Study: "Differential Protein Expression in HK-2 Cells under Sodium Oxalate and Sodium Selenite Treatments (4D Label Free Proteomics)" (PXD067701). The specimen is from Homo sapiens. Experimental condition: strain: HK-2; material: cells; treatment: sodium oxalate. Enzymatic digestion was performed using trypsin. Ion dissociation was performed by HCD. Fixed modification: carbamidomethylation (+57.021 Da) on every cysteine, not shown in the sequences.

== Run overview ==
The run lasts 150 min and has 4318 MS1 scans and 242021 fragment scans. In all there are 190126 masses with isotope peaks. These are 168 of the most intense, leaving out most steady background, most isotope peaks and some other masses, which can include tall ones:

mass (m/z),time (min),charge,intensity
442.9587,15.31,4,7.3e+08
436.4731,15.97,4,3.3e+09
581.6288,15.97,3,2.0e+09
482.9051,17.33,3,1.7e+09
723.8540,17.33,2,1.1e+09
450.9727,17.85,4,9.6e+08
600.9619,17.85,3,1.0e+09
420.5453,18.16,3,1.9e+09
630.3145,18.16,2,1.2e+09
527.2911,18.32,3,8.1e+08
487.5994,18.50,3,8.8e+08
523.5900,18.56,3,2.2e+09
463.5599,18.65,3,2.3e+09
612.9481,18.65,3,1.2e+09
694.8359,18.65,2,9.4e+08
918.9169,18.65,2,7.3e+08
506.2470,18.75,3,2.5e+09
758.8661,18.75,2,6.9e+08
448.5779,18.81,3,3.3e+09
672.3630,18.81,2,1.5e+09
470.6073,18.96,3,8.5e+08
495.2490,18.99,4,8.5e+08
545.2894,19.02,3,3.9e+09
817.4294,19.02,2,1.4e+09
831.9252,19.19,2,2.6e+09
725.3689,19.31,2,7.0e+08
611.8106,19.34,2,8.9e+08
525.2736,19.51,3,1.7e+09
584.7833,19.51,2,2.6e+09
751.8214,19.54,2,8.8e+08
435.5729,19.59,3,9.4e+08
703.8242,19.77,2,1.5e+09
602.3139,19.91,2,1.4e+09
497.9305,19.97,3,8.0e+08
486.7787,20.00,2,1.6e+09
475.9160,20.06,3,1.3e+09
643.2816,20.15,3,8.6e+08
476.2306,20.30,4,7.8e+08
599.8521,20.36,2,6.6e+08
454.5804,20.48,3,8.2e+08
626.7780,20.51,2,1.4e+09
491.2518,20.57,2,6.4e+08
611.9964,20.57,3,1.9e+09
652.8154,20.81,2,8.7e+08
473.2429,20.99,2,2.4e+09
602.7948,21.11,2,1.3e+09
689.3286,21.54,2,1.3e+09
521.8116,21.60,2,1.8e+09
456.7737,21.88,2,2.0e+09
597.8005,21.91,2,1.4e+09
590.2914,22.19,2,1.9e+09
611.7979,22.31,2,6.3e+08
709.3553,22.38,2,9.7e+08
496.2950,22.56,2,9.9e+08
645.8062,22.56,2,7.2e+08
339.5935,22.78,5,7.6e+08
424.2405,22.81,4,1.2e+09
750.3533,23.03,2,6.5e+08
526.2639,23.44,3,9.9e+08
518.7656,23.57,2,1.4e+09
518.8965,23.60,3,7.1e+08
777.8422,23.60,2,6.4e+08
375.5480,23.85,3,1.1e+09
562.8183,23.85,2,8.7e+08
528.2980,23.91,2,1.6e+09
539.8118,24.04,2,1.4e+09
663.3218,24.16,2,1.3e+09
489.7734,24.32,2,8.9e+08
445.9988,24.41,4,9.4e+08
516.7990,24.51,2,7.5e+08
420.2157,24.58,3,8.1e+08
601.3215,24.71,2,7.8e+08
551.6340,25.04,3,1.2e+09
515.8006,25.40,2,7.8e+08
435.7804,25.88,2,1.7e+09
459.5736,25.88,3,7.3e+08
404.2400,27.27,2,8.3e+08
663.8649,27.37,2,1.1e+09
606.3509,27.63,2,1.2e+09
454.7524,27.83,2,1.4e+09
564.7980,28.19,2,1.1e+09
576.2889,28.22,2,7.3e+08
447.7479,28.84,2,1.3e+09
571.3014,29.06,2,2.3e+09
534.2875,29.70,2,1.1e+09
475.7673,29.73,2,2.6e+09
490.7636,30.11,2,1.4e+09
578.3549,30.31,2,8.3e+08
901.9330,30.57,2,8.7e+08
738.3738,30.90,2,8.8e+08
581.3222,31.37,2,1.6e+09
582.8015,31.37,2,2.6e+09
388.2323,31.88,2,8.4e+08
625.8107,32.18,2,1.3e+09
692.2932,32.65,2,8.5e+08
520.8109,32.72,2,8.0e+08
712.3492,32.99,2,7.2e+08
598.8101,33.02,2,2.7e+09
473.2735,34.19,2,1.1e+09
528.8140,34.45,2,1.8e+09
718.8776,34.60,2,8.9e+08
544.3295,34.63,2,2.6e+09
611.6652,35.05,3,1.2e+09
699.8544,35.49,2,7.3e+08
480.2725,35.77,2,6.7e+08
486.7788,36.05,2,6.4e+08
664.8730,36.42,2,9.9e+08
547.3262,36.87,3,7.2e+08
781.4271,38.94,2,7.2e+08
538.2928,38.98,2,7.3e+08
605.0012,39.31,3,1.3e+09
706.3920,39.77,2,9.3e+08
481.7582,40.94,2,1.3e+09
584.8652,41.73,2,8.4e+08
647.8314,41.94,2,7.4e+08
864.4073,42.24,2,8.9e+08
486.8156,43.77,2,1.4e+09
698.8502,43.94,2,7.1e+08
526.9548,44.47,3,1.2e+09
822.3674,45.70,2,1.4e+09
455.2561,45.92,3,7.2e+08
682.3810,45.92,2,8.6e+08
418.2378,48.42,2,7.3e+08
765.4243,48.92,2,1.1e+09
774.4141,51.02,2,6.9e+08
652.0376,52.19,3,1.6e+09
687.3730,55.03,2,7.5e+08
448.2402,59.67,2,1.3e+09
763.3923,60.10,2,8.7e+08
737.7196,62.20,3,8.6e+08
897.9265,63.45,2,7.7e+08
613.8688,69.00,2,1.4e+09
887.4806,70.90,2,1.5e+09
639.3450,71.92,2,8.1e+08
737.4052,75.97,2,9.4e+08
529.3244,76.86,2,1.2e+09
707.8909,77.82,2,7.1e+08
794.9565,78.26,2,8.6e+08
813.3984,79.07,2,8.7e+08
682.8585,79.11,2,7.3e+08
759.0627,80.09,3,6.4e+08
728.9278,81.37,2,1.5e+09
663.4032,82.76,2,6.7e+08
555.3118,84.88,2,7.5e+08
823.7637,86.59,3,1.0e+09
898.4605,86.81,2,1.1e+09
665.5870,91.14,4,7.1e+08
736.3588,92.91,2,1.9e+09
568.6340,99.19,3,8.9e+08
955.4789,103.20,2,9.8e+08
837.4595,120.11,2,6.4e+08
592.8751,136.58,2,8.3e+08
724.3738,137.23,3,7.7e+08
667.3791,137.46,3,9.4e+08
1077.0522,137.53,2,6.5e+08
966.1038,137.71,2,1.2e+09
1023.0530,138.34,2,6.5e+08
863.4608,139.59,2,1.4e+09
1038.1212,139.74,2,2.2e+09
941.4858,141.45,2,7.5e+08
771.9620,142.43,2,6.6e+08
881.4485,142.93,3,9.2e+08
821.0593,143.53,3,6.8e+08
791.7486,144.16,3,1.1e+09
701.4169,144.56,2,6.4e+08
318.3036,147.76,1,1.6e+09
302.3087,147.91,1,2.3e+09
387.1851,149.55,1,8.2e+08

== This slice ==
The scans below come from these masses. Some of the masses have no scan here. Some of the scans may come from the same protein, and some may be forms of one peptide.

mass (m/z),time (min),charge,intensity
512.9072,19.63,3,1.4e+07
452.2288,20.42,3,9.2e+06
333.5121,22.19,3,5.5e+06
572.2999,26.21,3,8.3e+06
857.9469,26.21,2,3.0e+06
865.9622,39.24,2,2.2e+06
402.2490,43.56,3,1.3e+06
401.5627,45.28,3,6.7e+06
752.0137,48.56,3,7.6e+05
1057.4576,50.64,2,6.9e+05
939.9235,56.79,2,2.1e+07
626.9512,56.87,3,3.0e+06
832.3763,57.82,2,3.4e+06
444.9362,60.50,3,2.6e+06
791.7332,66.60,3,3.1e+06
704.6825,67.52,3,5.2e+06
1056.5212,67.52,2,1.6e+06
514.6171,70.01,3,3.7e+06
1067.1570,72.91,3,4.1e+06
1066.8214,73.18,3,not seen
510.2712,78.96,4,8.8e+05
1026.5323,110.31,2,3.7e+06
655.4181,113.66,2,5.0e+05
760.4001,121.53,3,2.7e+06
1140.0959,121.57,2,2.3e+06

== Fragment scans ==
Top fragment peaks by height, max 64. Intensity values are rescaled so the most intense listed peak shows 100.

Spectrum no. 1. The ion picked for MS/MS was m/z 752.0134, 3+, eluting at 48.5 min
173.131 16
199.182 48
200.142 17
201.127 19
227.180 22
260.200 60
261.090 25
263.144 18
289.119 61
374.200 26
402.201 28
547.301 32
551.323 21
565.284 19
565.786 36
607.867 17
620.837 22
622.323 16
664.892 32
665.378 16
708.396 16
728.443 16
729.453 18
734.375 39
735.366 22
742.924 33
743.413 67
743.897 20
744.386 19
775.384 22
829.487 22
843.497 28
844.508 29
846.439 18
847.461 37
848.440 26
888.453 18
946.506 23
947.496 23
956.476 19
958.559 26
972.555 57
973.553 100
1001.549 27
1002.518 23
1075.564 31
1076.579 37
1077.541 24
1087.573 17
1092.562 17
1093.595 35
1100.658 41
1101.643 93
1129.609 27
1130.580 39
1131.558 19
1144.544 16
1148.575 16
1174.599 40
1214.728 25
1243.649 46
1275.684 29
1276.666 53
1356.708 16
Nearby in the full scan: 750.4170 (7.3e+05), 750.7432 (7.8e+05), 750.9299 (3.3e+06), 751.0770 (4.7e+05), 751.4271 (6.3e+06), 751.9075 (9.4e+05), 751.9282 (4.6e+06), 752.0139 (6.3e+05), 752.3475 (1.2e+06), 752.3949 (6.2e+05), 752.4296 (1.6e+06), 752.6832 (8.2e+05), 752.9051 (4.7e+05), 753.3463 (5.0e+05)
Peak identities: -
Proposed peptides:
#1 ASNAFQETWYWHGDVNSNK, 50%
#2 MMEGLDDGPDFLSEEDRGLK, 10%
Different peptides fit this precursor.

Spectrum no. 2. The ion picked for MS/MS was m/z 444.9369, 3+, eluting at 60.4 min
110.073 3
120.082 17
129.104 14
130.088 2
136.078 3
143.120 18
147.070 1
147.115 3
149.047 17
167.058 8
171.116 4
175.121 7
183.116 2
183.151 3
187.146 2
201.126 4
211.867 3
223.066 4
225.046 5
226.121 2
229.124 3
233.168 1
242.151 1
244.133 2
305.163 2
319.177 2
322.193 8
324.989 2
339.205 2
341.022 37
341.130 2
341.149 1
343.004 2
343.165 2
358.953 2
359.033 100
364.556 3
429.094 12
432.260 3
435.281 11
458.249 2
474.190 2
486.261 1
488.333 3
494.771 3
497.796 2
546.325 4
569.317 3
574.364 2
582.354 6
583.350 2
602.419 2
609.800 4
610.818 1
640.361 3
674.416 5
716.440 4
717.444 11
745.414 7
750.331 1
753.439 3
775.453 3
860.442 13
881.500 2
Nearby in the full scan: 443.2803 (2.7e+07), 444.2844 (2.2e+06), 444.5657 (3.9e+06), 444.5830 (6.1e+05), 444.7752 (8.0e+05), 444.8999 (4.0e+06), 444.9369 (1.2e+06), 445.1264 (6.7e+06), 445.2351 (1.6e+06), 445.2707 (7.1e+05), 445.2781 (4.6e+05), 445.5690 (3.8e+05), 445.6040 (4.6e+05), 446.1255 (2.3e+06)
Peak identities:
175.12,y1 +R
319.18,y3 +GS
432.26,y4 +L
569.32,y5 +H
640.36,y6 +A
753.44,y7 +L
881.50,y8 +Q
497.80,y9^2 +L
546.33,y10^2 +P
242.15,b3 +AGL
339.21,b4 +P
110.07,H immonium
Proposed peptides:
#1 AGLPLQLAHLGSR, 90%

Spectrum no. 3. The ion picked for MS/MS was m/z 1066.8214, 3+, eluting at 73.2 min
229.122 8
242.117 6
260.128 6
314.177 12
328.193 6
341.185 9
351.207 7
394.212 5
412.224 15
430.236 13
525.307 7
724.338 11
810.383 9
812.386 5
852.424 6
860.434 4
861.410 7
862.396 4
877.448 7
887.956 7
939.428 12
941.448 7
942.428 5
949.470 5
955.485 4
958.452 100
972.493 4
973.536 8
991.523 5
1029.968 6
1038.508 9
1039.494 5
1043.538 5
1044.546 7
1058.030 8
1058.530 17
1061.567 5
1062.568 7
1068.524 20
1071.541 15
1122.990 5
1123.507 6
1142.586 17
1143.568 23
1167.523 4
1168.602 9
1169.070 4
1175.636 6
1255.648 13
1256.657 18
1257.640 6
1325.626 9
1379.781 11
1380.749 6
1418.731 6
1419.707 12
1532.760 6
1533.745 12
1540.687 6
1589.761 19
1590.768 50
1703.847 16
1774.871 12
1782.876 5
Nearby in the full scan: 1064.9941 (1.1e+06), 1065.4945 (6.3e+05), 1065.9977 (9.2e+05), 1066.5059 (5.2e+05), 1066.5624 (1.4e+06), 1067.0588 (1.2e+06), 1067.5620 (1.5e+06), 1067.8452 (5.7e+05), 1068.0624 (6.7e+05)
Peak identities:
949.47,y8
1062.57,y9 +I
1029.97,y18^2
1122.99,y19^2 +W
229.12,b2 +VE
328.19,b3 +V
812.39,y14-H2O^2
942.43,y16-NH3^2
Proposed peptides:
#1 VEVYYDGQWGTVCDDDFSIHAAHVVCR, 60%

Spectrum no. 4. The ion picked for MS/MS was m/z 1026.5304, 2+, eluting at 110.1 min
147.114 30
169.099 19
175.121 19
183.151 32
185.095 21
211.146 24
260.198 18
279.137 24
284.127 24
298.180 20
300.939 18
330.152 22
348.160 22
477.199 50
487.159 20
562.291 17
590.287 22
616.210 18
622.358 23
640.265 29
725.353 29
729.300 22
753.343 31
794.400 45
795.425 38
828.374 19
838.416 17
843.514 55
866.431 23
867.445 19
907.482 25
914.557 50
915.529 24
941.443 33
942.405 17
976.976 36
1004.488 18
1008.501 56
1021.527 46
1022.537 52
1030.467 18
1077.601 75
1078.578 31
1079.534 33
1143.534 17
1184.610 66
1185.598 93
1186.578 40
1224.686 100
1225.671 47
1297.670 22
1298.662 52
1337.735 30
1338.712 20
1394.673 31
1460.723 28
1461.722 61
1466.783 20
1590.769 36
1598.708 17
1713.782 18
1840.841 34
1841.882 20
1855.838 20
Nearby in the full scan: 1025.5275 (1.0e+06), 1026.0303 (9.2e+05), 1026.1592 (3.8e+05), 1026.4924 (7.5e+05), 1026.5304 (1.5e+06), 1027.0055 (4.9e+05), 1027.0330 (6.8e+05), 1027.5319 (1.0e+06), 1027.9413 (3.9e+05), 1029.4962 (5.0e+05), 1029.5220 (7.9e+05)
Peak identities:
175.12,y1 +R
843.51,y8
914.56,y9 +A
1077.60,y10 +Y
1224.69,y11 +F
1337.74,y12 +I
1466.78,y13 +E
976.98,y17^2
Proposed peptides:
#1 VPNCDEIFYAGTGNLLLR, 90%

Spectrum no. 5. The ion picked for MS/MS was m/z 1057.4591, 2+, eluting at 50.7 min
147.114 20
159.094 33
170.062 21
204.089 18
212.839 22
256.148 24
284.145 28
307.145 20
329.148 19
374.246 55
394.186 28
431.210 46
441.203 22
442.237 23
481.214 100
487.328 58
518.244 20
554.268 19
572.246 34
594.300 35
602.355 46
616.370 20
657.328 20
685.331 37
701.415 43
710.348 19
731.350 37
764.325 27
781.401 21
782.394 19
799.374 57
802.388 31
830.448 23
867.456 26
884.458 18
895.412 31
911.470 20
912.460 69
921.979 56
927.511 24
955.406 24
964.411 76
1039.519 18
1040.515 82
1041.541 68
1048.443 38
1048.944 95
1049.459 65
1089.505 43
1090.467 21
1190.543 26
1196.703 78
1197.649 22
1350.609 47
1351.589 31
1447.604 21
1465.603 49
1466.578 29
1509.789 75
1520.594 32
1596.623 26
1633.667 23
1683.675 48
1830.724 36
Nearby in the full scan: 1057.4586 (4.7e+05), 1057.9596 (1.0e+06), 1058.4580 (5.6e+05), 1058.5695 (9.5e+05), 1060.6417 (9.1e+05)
Peak identities:
147.11,y1 +K
307.15,y2 +C
481.21,y4 +SS
594.30,y5 +I
731.35,y6 +H
802.39,y7 +A
1089.51,y10 +GTE
1190.54,y11 +T
1465.60,y13 +DC
1596.62,y14 +M
1683.68,y15 +S
1830.72,y16 +F
964.41,y17^2 +P
284.15,b2 +WP
431.21,b3 +F
518.24,b4 +S
1520.59,b13
1633.67,b14 +I
1447.60,y13-H2O
955.41,y17-H2O^2
256.15,a2
1048.44,p-H2O^2
1048.94,p-NH3^2
159.09,W immonium
Proposed peptides:
#1 WPFSMDCTGTEAHISSCK, 99%

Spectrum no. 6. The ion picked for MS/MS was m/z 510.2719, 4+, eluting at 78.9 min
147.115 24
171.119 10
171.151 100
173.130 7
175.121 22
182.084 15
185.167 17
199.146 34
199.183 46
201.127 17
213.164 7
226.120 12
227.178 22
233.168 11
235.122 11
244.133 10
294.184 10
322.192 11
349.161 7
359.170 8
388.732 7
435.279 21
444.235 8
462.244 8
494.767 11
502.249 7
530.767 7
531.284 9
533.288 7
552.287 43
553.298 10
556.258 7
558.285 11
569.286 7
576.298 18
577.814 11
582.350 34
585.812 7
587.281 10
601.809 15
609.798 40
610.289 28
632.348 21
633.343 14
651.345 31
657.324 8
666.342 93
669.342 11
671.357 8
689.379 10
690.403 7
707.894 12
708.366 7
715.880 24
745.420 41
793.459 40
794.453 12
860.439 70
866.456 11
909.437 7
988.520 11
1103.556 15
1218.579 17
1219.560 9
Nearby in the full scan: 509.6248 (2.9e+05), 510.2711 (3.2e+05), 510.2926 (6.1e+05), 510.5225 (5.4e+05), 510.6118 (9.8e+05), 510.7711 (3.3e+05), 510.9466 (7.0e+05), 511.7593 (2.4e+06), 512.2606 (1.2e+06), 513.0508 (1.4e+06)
Peak identities:
147.12,y1 +K
294.18,y2 +F
866.46,y8
502.25,y9^2 +H
530.77,y10^2 +G
601.81,y12^2 +AA
235.12,b2 +HP
349.16,b3 +N
462.24,b4 +L
576.30,b5 +N
689.38,b6 +L
666.34,y13-H2O^2
444.24,b4-H2O
558.29,b5-H2O
671.36,b6-H2O
Proposed peptides:
#1 HPNLNLFAAGHDGGMIVFK, 99%

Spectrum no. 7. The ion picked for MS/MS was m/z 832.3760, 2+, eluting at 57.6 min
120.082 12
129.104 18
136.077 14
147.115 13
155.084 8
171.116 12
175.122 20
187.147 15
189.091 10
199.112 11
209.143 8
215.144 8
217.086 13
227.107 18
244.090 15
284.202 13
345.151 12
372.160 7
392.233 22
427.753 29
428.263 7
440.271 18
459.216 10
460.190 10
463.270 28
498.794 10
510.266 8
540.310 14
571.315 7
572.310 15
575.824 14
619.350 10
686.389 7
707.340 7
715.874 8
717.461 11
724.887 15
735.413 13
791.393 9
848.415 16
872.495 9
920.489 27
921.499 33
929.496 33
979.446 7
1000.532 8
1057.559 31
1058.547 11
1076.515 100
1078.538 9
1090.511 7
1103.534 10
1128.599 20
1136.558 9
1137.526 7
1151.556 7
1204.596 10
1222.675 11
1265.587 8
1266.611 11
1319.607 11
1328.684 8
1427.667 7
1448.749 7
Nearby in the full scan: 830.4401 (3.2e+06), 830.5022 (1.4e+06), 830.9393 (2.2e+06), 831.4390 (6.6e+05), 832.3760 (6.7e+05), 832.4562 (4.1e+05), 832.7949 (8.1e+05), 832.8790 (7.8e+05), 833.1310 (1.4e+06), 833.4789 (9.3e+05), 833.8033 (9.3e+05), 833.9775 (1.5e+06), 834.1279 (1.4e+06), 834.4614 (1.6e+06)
Peak identities:
175.12,y1 +R
791.39,y6
848.42,y7 +G
979.45,y8 +M
1076.52,y9 +P
1204.60,y10 +Q
1319.61,y11 +D
217.09,b2 +SE
345.15,b3 +Q
189.09,a2
Proposed peptides:
#1 SEQDQPMGGWEMIR, 99%

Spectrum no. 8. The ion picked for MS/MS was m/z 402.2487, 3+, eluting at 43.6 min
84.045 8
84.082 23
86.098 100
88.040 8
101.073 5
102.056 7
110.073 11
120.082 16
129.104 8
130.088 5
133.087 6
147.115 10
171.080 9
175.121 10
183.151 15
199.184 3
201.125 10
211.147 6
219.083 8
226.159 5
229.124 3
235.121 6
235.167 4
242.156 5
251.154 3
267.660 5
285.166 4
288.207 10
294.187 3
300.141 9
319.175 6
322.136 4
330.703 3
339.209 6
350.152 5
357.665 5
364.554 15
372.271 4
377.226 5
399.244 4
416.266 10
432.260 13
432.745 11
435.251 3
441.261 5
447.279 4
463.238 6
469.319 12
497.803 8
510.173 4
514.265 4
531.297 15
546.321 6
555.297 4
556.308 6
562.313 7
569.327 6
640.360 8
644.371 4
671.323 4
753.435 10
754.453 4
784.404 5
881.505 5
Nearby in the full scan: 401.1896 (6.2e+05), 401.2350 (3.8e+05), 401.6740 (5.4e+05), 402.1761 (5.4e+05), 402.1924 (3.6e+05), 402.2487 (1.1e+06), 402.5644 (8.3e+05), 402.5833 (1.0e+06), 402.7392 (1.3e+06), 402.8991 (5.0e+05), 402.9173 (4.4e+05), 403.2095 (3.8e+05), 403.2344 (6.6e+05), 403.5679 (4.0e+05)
Compared with scan 2, this peptide measures about 128.06 Da lighter. Recurring here: that scan's y3, y4, y5, y6, y7, y8, y9^2 and y10^2. Moved by the same mass: scan 2's b4 to 211.15 (b2 here).
Peak identities:
175.12,y1 +R
319.18,y3 +GS
432.26,y4 +L
569.33,y5 +H
285.17,y5^2
640.36,y6 +A
753.44,y7 +L
377.23,y7^2
881.51,y8 +Q
441.26,y8^2
497.80,y9^2 +L
546.32,y10^2 +P
364.55,y10^3
211.15,b2 +LP
432.75,y8-NH3^2
183.15,a2
339.21,int. PLQ
84.05,Q-NH3 immonium
86.10,L/I immonium
101.07,Q immonium
110.07,H immonium
Proposed peptides:
#1 LPLQLAHLGSR, 99%

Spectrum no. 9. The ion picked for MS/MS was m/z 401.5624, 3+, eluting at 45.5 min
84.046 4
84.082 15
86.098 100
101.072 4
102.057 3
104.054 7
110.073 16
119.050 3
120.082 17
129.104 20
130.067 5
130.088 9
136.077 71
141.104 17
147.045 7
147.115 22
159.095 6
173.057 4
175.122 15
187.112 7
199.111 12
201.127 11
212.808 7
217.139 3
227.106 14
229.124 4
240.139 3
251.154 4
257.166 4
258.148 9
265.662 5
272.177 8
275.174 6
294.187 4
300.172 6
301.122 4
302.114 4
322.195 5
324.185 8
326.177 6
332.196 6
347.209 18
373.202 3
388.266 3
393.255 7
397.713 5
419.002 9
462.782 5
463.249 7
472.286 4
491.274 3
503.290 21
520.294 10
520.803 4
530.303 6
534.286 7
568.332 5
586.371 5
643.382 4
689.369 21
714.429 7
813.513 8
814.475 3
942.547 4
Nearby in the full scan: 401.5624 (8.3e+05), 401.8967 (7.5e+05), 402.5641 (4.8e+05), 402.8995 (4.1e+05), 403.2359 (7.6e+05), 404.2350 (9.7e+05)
Peak identities:
147.12,y1 +K
393.26,y3 +FV
530.30,y4 +H
265.66,y4^2
643.38,y5 +L
322.20,y5^2
714.43,y6 +A
813.51,y7 +V
942.55,y8 +E
520.29,y9^2 +P
129.10,y1-H2O
130.09,y1-NH3
84.05,E-H2O immonium
84.08,K-NH3 immonium
86.10,L/I immonium
102.06,E immonium
110.07,H immonium
120.08,F immonium
136.08,Y immonium
Proposed peptides:
#1 YPEVALHFVK, 99%

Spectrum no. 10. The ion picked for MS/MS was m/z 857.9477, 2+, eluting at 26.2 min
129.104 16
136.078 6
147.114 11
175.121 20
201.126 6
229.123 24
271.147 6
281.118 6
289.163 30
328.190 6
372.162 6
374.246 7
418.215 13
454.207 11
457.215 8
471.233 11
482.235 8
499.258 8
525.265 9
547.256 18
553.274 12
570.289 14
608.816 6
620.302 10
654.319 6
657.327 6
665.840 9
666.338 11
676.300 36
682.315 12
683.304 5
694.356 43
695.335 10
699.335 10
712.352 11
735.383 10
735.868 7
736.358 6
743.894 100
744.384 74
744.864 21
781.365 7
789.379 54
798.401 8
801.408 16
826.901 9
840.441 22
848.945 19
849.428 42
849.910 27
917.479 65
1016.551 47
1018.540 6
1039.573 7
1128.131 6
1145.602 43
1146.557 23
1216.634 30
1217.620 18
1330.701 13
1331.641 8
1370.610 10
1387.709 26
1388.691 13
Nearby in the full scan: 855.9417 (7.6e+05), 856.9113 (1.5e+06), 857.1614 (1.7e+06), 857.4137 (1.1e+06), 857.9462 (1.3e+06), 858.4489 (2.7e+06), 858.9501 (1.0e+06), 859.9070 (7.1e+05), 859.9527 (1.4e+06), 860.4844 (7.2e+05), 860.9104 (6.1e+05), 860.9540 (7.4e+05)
Peak identities:
175.12,y1 +R
289.16,y2 +N
418.22,y3 +E
547.26,y4 +E
676.30,y5 +E
789.38,y6 +L
917.48,y7 +K
1016.55,y8 +V
1145.60,y9 +E
1216.63,y10 +A
608.82,y10^2
1330.70,y11 +N
665.84,y11^2
1387.71,y12 +G
694.36,y12^2
743.89,y13^2 +V
801.41,y14^2 +D
229.12,b2 +LD
328.19,b3 +V
499.26,b5 +GN
570.29,b6 +A
699.34,b7 +E
798.40,b8 +V
1039.57,b10 +KL
657.33,y11-NH3^2
735.38,y13-NH3^2
482.24,b5-NH3
553.27,b6-NH3
682.32,b7-NH3
781.37,b8-NH3
201.13,a2
848.95,p-H2O^2
849.43,p-NH3^2
666.34,y11^2 iso1
Proposed peptides:
#1 LDVGNAEVKLEEENR, 99%

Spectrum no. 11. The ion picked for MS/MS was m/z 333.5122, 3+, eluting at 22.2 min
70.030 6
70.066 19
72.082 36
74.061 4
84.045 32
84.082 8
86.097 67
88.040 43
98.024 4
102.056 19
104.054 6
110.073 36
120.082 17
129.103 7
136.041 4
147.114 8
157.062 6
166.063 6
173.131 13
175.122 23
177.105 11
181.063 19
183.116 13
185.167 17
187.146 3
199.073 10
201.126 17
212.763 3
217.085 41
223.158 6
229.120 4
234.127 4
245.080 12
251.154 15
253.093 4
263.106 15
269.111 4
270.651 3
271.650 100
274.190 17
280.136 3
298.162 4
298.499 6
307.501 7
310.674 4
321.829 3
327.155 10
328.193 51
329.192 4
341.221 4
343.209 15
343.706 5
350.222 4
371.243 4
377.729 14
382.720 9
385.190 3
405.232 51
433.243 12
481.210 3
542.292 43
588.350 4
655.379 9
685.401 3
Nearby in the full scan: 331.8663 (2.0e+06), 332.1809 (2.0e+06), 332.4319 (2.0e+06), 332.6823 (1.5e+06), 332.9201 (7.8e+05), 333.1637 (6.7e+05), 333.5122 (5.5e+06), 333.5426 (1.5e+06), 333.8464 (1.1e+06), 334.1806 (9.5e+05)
Peak identities:
175.12,y1 +R
274.19,y2 +V
405.23,y3 +M
542.29,y4 +H
271.65,y4^2
655.38,y5 +L
328.19,y5^2
377.73,y6^2 +V
245.08,b2 +DE
433.24,y7-H2O^2
88.04,a1
217.09,a2
201.13,int. EV-CO
223.16,int. LH-CO
229.12,int. EV
251.15,int. LH
269.11,int. HM
350.22,int. VLH
72.08,V immonium
84.05,E-H2O immonium
86.10,L/I immonium
102.06,E immonium
104.05,M immonium
110.07,H immonium
Proposed peptides:
#1 DEVLHMVR, 99%

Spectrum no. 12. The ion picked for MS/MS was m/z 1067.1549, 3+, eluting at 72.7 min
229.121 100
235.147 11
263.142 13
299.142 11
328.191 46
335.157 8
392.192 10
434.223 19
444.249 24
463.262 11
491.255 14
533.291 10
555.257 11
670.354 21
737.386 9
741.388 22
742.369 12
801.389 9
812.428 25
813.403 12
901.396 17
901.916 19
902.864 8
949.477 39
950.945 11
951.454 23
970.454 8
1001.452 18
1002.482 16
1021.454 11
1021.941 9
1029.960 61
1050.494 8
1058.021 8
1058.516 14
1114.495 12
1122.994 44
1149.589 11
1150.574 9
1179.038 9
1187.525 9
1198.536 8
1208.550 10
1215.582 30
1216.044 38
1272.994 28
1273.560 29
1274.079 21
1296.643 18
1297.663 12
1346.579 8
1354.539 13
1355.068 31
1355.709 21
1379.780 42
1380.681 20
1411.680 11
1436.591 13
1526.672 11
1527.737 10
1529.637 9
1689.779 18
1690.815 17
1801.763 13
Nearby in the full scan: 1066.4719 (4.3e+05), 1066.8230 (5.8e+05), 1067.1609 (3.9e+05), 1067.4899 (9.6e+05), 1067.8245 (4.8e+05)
Peak identities:
434.22,y3 +VCR
533.29,y4 +V
670.35,y5 +H
741.39,y6 +A
812.43,y7 +A
949.48,y8 +H
1149.59,y10 +SI
1296.64,y11 +F
1411.68,y12 +D
1801.76,y15 +CDD
901.40,y15^2
1001.45,y17^2 +TV
1029.96,y18^2 +G
1122.99,y19^2 +W
1187.53,y20^2 +Q[+0.9840]
1216.04,y21^2 +G
1273.56,y22^2 +D
1355.07,y23^2 +Y
1436.59,y24^2 +Y
229.12,b2 +VE
328.19,b3 +V
491.26,b4 +Y
1021.45,y18-NH3^2
1114.50,y19-NH3^2
1346.58,y23-NH3^2
235.15,int. VY-CO
263.14,int. VY
Proposed peptides:
#1 VEVYYDGQ[+0.9840]WGTVCDDDFSIHAAHVVCR, 98%

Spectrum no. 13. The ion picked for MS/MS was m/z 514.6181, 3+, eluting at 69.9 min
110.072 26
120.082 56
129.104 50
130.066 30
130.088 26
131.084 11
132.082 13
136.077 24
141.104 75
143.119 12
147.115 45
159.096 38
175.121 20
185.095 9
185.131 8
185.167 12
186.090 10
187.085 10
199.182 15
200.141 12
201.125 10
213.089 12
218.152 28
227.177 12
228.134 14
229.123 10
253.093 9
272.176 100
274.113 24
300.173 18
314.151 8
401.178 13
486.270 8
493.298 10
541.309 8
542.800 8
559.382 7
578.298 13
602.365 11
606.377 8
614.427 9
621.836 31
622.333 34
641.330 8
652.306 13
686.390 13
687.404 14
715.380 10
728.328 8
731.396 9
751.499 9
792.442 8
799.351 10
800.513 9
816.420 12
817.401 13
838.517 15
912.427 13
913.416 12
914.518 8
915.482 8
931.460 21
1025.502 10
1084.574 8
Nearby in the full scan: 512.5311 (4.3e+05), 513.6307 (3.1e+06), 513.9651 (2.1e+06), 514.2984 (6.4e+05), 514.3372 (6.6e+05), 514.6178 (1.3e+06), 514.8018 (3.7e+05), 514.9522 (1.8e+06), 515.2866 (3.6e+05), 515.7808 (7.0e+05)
Peak identities:
147.12,y1 +K
218.15,y2 +A
614.43,y6
751.50,y7 +H
838.52,y8 +S
1084.57,y10 +DM
542.80,y10^2
621.84,y12^2 +SA
300.17,b2 +IW
129.10,y1-H2O
130.09,y1-NH3
200.14,y2-H2O
201.13,y2-NH3
272.18,a2
110.07,H immonium
159.10,W immonium
622.33,y12^2 iso1
Proposed peptides:
#1 IWSADMSHVALLAK, 90%

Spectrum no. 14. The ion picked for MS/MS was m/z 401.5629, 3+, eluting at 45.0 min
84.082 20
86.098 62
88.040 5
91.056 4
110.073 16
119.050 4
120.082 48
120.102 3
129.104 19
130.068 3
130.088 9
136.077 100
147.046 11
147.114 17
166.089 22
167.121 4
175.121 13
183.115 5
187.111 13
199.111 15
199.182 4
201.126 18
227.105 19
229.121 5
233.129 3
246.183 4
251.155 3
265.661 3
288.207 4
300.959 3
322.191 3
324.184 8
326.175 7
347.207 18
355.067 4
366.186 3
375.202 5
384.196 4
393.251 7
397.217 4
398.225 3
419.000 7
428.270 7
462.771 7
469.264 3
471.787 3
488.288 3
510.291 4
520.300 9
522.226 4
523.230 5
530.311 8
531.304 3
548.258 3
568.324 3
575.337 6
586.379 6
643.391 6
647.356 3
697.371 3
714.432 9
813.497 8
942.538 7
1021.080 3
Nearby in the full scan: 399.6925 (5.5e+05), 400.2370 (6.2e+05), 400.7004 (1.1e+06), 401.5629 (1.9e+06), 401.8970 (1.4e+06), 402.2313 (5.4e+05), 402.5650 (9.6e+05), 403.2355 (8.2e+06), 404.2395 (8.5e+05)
The same precursor as scan 9 and at about the same time. Shared peaks include scan 9's y3, y4, y4^2, y5, y6, y7, y8 and y9^2.
Peak identities:
147.11,y1 +K
246.18,y2 +V
393.25,y3 +F
530.31,y4 +H
265.66,y4^2
643.39,y5 +L
714.43,y6 +A
813.50,y7 +V
942.54,y8 +E
520.30,y9^2 +P
347.21,y9^3
129.10,y1-H2O
130.09,y1-NH3
462.77,y8-H2O^2
233.13,a2
199.11,int. PE-CO
201.13,int. EV-CO
227.11,int. PE
229.12,int. EV
322.19,int. ALH
326.18,int. PEV
510.29,int. PEVAL
647.36,int. PEVALH
84.08,K-NH3 immonium
86.10,L/I immonium
110.07,H immonium
120.08,F immonium
136.08,Y immonium
Proposed peptides:
#1 YPEVALHFVK, 99%

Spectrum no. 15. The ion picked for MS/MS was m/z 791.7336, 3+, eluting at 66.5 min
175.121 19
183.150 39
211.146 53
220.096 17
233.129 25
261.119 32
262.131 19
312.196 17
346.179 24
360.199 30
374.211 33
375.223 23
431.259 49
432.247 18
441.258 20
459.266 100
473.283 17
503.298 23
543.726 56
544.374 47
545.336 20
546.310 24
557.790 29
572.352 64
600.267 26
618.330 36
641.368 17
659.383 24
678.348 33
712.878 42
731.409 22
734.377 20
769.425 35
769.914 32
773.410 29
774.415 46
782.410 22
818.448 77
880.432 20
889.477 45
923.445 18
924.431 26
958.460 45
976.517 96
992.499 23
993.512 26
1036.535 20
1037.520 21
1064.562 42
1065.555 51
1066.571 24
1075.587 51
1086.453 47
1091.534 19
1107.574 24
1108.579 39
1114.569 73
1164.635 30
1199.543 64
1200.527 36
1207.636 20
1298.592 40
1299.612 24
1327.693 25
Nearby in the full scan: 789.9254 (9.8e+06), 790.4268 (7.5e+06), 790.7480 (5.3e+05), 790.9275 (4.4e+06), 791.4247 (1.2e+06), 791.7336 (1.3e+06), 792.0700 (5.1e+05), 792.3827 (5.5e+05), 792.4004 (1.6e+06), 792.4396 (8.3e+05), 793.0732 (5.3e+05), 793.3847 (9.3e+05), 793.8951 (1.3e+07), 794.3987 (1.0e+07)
Peak identities:
175.12,y1 +R
503.30,y4 +QTV
618.33,y5 +D
731.41,y6 +L
818.45,y7 +S
889.48,y8 +A
976.52,y9 +S
1075.59,y10 +V
1086.45,b9
543.73,b9^2
1199.54,b10 +L
600.27,b10^2
1298.59,b11 +V
1091.53,b20-NH3^2
Proposed peptides:
#1 CAQFHPTEDLVVSASLDQTVR, 99%

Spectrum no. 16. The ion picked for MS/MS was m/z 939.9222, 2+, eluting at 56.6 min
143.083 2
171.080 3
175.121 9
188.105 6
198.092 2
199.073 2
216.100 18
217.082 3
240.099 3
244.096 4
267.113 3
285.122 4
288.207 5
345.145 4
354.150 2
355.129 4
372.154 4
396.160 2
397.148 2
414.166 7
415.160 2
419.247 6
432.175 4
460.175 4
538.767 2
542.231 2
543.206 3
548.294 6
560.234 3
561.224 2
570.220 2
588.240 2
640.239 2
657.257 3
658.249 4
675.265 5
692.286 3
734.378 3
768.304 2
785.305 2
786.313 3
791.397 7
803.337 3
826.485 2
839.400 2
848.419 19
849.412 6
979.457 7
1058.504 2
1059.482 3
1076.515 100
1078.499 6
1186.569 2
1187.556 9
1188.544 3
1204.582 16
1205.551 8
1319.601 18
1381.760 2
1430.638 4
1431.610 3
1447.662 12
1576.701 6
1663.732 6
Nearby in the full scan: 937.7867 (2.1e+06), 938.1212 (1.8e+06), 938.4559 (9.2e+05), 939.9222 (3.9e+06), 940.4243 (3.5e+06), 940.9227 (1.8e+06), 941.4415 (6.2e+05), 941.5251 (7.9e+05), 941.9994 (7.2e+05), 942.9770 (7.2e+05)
Against scan 7, this peptide measures about 215.09 Da heavier. Recurring here: that scan's y1, y6, y7, y8, y9, y10 and y11. Shifted by that mass: that scan's b2 to 432.18 (b4 here), b3 to 560.23 (b5 here).
Peak identities:
175.12,y1 +R
288.21,y2 +I
419.25,y3 +M
548.29,y4 +E
734.38,y5 +W
791.40,y6 +G
848.42,y7 +G
979.46,y8 +M
1076.52,y9 +P
538.77,y9^2
1204.58,y10 +Q
1319.60,y11 +D
1447.66,y12 +Q
1576.70,y13 +E
1663.73,y14 +S
216.10,b2 +NT
432.18,b4 +SE
560.23,b5 +Q
675.27,b6 +D
803.34,b7 +Q
1058.50,y9-H2O
1059.48,y9-NH3
1186.57,y10-H2O
1187.56,y10-NH3
1430.64,y12-NH3
198.09,b2-H2O
199.07,b2-NH3
285.12,b3-H2O
414.17,b4-H2O
542.23,b5-H2O
543.21,b5-NH3
657.26,b6-H2O
658.25,b6-NH3
785.31,b7-H2O
188.11,a2
244.10,int. QD
345.15,int. SEQ
372.15,int. QDQ
460.18,int. SEQD
Proposed peptides:
#1 NTSEQDQPMGGWEMIR, 99%

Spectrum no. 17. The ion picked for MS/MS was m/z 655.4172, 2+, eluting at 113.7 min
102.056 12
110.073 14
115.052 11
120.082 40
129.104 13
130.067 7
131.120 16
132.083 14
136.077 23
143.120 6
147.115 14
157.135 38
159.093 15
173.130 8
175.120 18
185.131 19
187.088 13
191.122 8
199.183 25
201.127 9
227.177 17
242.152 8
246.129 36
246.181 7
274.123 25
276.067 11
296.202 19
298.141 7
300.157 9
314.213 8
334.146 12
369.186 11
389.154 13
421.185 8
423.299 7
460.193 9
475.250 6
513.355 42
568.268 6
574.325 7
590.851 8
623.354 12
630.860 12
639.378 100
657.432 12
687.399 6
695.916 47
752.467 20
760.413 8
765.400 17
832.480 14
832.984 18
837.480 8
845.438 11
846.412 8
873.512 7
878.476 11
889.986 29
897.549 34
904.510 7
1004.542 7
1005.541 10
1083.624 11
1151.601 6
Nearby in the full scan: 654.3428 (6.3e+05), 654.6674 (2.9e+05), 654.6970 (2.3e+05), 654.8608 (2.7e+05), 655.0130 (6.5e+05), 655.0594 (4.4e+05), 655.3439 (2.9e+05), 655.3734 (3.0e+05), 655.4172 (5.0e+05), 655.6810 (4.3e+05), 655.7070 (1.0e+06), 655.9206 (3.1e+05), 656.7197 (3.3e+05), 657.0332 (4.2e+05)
Peak identities:
147.12,y1 +K
475.25,y4 +VDN
574.33,y5 +V
687.40,y6 +L
897.55,y8 +PL
1083.62,y10 +SV
227.18,b2 +LL
314.21,b3 +S
129.10,y1-H2O
296.20,b3-H2O
199.18,a2
Proposed peptides:
#1 LLSVPLLVVDNK, 85%

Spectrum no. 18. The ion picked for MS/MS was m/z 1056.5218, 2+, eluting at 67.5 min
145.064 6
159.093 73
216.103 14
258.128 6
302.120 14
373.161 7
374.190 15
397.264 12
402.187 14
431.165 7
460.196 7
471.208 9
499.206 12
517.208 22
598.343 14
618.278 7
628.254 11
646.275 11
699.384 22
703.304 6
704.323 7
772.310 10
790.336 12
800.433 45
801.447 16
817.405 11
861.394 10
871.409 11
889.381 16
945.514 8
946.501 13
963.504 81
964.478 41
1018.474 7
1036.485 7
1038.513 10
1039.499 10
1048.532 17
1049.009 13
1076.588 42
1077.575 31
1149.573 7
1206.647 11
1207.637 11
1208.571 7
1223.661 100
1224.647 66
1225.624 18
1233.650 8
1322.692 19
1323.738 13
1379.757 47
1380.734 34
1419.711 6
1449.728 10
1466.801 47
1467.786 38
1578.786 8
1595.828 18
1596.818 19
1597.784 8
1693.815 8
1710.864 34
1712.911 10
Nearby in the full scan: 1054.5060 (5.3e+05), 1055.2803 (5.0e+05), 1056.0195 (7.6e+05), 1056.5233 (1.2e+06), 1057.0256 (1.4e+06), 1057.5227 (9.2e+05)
Peak identities:
397.26,y3 +HIK
598.34,y5 +SN
699.38,y6 +T
800.43,y7 +T
963.50,y8 +Y
1076.59,y9 +I
1223.66,y10 +F
1322.69,y11 +V
1379.76,y12 +G
1466.80,y13 +S
1595.83,y14 +E
1710.86,y15 +D
145.06,b2 +SG
216.10,b3 +A
402.19,b4 +W
517.21,b5 +D
889.38,b9
1206.65,y10-NH3
1449.73,y13-NH3
1578.79,y14-NH3
1693.82,y15-NH3
499.21,b5-H2O
628.25,b6-H2O
772.31,b8-H2O
374.19,a4
258.13,int. AW
302.12,int. WD
431.17,int. WDE
159.09,W immonium
1596.82,y14 iso1
Proposed peptides:
#1 SGAWDESGVFIYTTSNHIK, 99%

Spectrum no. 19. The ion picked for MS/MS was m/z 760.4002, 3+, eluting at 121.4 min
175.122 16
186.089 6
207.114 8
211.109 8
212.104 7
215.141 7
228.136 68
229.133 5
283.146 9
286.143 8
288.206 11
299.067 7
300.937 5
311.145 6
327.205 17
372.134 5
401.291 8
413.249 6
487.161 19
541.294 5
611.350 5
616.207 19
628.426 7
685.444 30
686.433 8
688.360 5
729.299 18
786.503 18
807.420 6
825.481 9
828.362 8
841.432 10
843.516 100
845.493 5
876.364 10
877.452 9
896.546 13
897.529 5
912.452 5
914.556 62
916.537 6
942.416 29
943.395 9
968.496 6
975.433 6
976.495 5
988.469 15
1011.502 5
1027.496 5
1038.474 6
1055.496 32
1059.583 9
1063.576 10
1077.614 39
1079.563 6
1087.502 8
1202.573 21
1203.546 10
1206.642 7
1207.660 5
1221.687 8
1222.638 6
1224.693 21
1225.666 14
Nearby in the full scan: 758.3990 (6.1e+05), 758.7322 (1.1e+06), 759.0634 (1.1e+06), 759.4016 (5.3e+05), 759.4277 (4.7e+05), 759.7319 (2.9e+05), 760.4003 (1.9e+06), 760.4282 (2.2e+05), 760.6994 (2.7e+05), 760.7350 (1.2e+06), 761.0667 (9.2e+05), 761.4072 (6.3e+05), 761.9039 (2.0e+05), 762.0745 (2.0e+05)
Compared with scan 4, the neutral mass is about 227.13 Da heavier. The peaks in common include that scan's y1, y8, y9, y10 and y11.
Peak identities:
175.12,y1 +R
288.21,y2 +L
401.29,y3 +L
628.43,y5 +NL
685.44,y6 +G
786.50,y7 +T
843.52,y8 +G
914.56,y9 +A
1077.61,y10 +Y
1224.69,y11 +F
228.14,b2 +VQ
327.21,b3 +V
942.42,b8
1055.50,b9 +I
1202.57,b10 +F
413.25,y8-H2O^2
896.55,y9-H2O
897.53,y9-NH3
1207.66,y11-NH3
968.50,y17-NH3^2
211.11,b2-NH3
1038.47,b9-NH3
1027.50,a9
212.10,int. PN
283.15,int. FY-CO
311.15,int. FY
616.21,int. PNCDE
729.30,int. PNCDEI
Proposed peptides:
#1 VQVPNCDEIFYAGTGNLLLR, 99%

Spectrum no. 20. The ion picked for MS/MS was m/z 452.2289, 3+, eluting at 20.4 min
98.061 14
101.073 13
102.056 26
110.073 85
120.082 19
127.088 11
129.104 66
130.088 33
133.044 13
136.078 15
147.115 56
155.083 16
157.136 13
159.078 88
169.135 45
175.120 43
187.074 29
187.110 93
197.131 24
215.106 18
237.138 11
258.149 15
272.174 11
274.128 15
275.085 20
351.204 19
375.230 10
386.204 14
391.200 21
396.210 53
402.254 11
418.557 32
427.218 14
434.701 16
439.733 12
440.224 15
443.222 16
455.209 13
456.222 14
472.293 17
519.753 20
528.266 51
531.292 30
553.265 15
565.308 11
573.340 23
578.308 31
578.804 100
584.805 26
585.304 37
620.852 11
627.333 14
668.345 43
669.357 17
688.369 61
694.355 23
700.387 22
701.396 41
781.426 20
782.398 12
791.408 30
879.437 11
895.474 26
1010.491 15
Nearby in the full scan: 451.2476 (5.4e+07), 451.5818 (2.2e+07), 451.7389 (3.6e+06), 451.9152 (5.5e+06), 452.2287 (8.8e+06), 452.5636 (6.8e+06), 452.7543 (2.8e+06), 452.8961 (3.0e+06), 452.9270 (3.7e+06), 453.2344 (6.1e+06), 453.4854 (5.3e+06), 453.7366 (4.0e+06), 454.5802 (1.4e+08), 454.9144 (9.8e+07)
Peak identities:
175.12,y1 +R
402.25,y3 +NI
531.29,y4 +E
668.35,y5 +H
781.43,y6 +I
895.47,y7 +N
528.27,y8^2 +C
584.81,y9^2 +L
187.07,b2 +DA
439.73,y7-NH3^2
519.75,y8-NH3^2
159.08,a2
102.06,E immonium
110.07,H immonium
133.04,C(cam) immonium
585.30,y9^2 iso1
Proposed peptides:
#1 DALCNIHENIR, 99%

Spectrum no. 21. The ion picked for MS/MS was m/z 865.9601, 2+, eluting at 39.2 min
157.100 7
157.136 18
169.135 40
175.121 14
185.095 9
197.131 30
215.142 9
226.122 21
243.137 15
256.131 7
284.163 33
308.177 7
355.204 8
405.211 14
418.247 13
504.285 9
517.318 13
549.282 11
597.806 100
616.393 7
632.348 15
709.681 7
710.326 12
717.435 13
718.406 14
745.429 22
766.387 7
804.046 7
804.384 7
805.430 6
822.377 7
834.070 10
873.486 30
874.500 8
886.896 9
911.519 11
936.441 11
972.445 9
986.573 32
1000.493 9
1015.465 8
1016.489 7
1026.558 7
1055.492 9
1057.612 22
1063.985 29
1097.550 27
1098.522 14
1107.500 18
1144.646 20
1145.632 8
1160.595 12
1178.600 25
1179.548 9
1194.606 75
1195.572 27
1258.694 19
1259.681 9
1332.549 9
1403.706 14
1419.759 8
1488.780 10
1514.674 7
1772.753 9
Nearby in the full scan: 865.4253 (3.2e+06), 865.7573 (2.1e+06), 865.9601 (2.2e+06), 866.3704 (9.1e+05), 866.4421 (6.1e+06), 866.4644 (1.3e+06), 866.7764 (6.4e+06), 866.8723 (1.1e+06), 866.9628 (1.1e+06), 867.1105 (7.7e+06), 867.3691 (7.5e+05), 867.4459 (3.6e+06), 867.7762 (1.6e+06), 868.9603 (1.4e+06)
Peak identities:
175.12,y1 +R
405.21,y3 +TE
504.29,y4 +V
632.35,y5 +Q
745.43,y6 +L
873.49,y7 +Q
986.57,y8 +L
1057.61,y9 +A
1144.65,y10 +S
1258.69,y11 +N
1488.78,y13 +TE
243.14,b2 +LE
215.14,a2
Proposed peptides:
#1 LETENSALQLQVTER, 99%

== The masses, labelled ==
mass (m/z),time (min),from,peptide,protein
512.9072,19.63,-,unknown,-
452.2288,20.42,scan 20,DALCNIHENIR,COPA
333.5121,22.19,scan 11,DEVLHMVR,COPA
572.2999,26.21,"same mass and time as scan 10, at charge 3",LDVGNAEVKLEEENR,BCAP31
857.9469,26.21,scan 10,LDVGNAEVKLEEENR,BCAP31
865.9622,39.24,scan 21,LETENSALQLQVTER,LMNB1
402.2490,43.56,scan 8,LPLQLAHLGSR,TEX10
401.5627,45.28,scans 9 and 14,YPEVALHFVK,COPA
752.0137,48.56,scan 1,ASNAFQETWYWHGDVNSNK (uncertain),"LOXL2, if the peptide is right"
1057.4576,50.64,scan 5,WPFSMDCTGTEAHISSCK,LOXL2
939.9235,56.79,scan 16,NTSEQDQPMGGWEMIR,LMNB1
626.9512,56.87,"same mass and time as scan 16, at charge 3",NTSEQDQPMGGWEMIR,LMNB1
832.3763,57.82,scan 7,SEQDQPMGGWEMIR,LMNB1
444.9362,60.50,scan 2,AGLPLQLAHLGSR,TEX10
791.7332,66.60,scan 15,CAQFHPTEDLVVSASLDQTVR,COPA
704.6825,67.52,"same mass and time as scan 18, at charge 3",SGAWDESGVFIYTTSNHIK,COPA
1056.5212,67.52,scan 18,SGAWDESGVFIYTTSNHIK,COPA
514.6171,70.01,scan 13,IWSADMSHVALLAK,COPA
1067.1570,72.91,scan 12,VEVYYDGQ[+0.9840]WGTVCDDDFSIHAAHVVCR,LOXL2
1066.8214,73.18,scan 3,VEVYYDGQWGTVCDDDFSIHAAHVVCR (uncertain),"LOXL2, if the peptide is right"
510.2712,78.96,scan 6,HPNLNLFAAGHDGGMIVFK,COPA
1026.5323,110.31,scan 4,VPNCDEIFYAGTGNLLLR,COPA
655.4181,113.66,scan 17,LLSVPLLVVDNK,COPA
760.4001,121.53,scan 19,VQVPNCDEIFYAGTGNLLLR,COPA
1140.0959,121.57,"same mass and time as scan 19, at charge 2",VQVPNCDEIFYAGTGNLLLR,COPA

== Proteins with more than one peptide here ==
- Scans 2 and 8: 2 peptides of Testis-expressed protein 10 (TEX10, Q9NXF1). These scans cover residues 553-565 of its 929 residues.
- Scans 4, 6, 9, 11, 13, 14, 15, 17, 18, 19 and 20: 10 peptides of Coatomer subunit alpha (COPA, P53621). These scans cover residues 140-160, 300-318, 448-467, 495-508, 519-529, 532-550, 609-616, 634-643 and 1033-1044 of its 1224 residues.
- Scans 5 and 12: 2 peptides of Lysyl oxidase homolog 2 (LOXL2, Q9Y4K0). These scans cover residues 72-98 and 259-276 of its 774 residues. Scans 1 and 3 may belong here too.
- Scans 7, 16 and 21: 3 peptides of Lamin-B1 (LMNB1, P20700). These scans cover residues 53-67 and 458-473 of its 586 residues.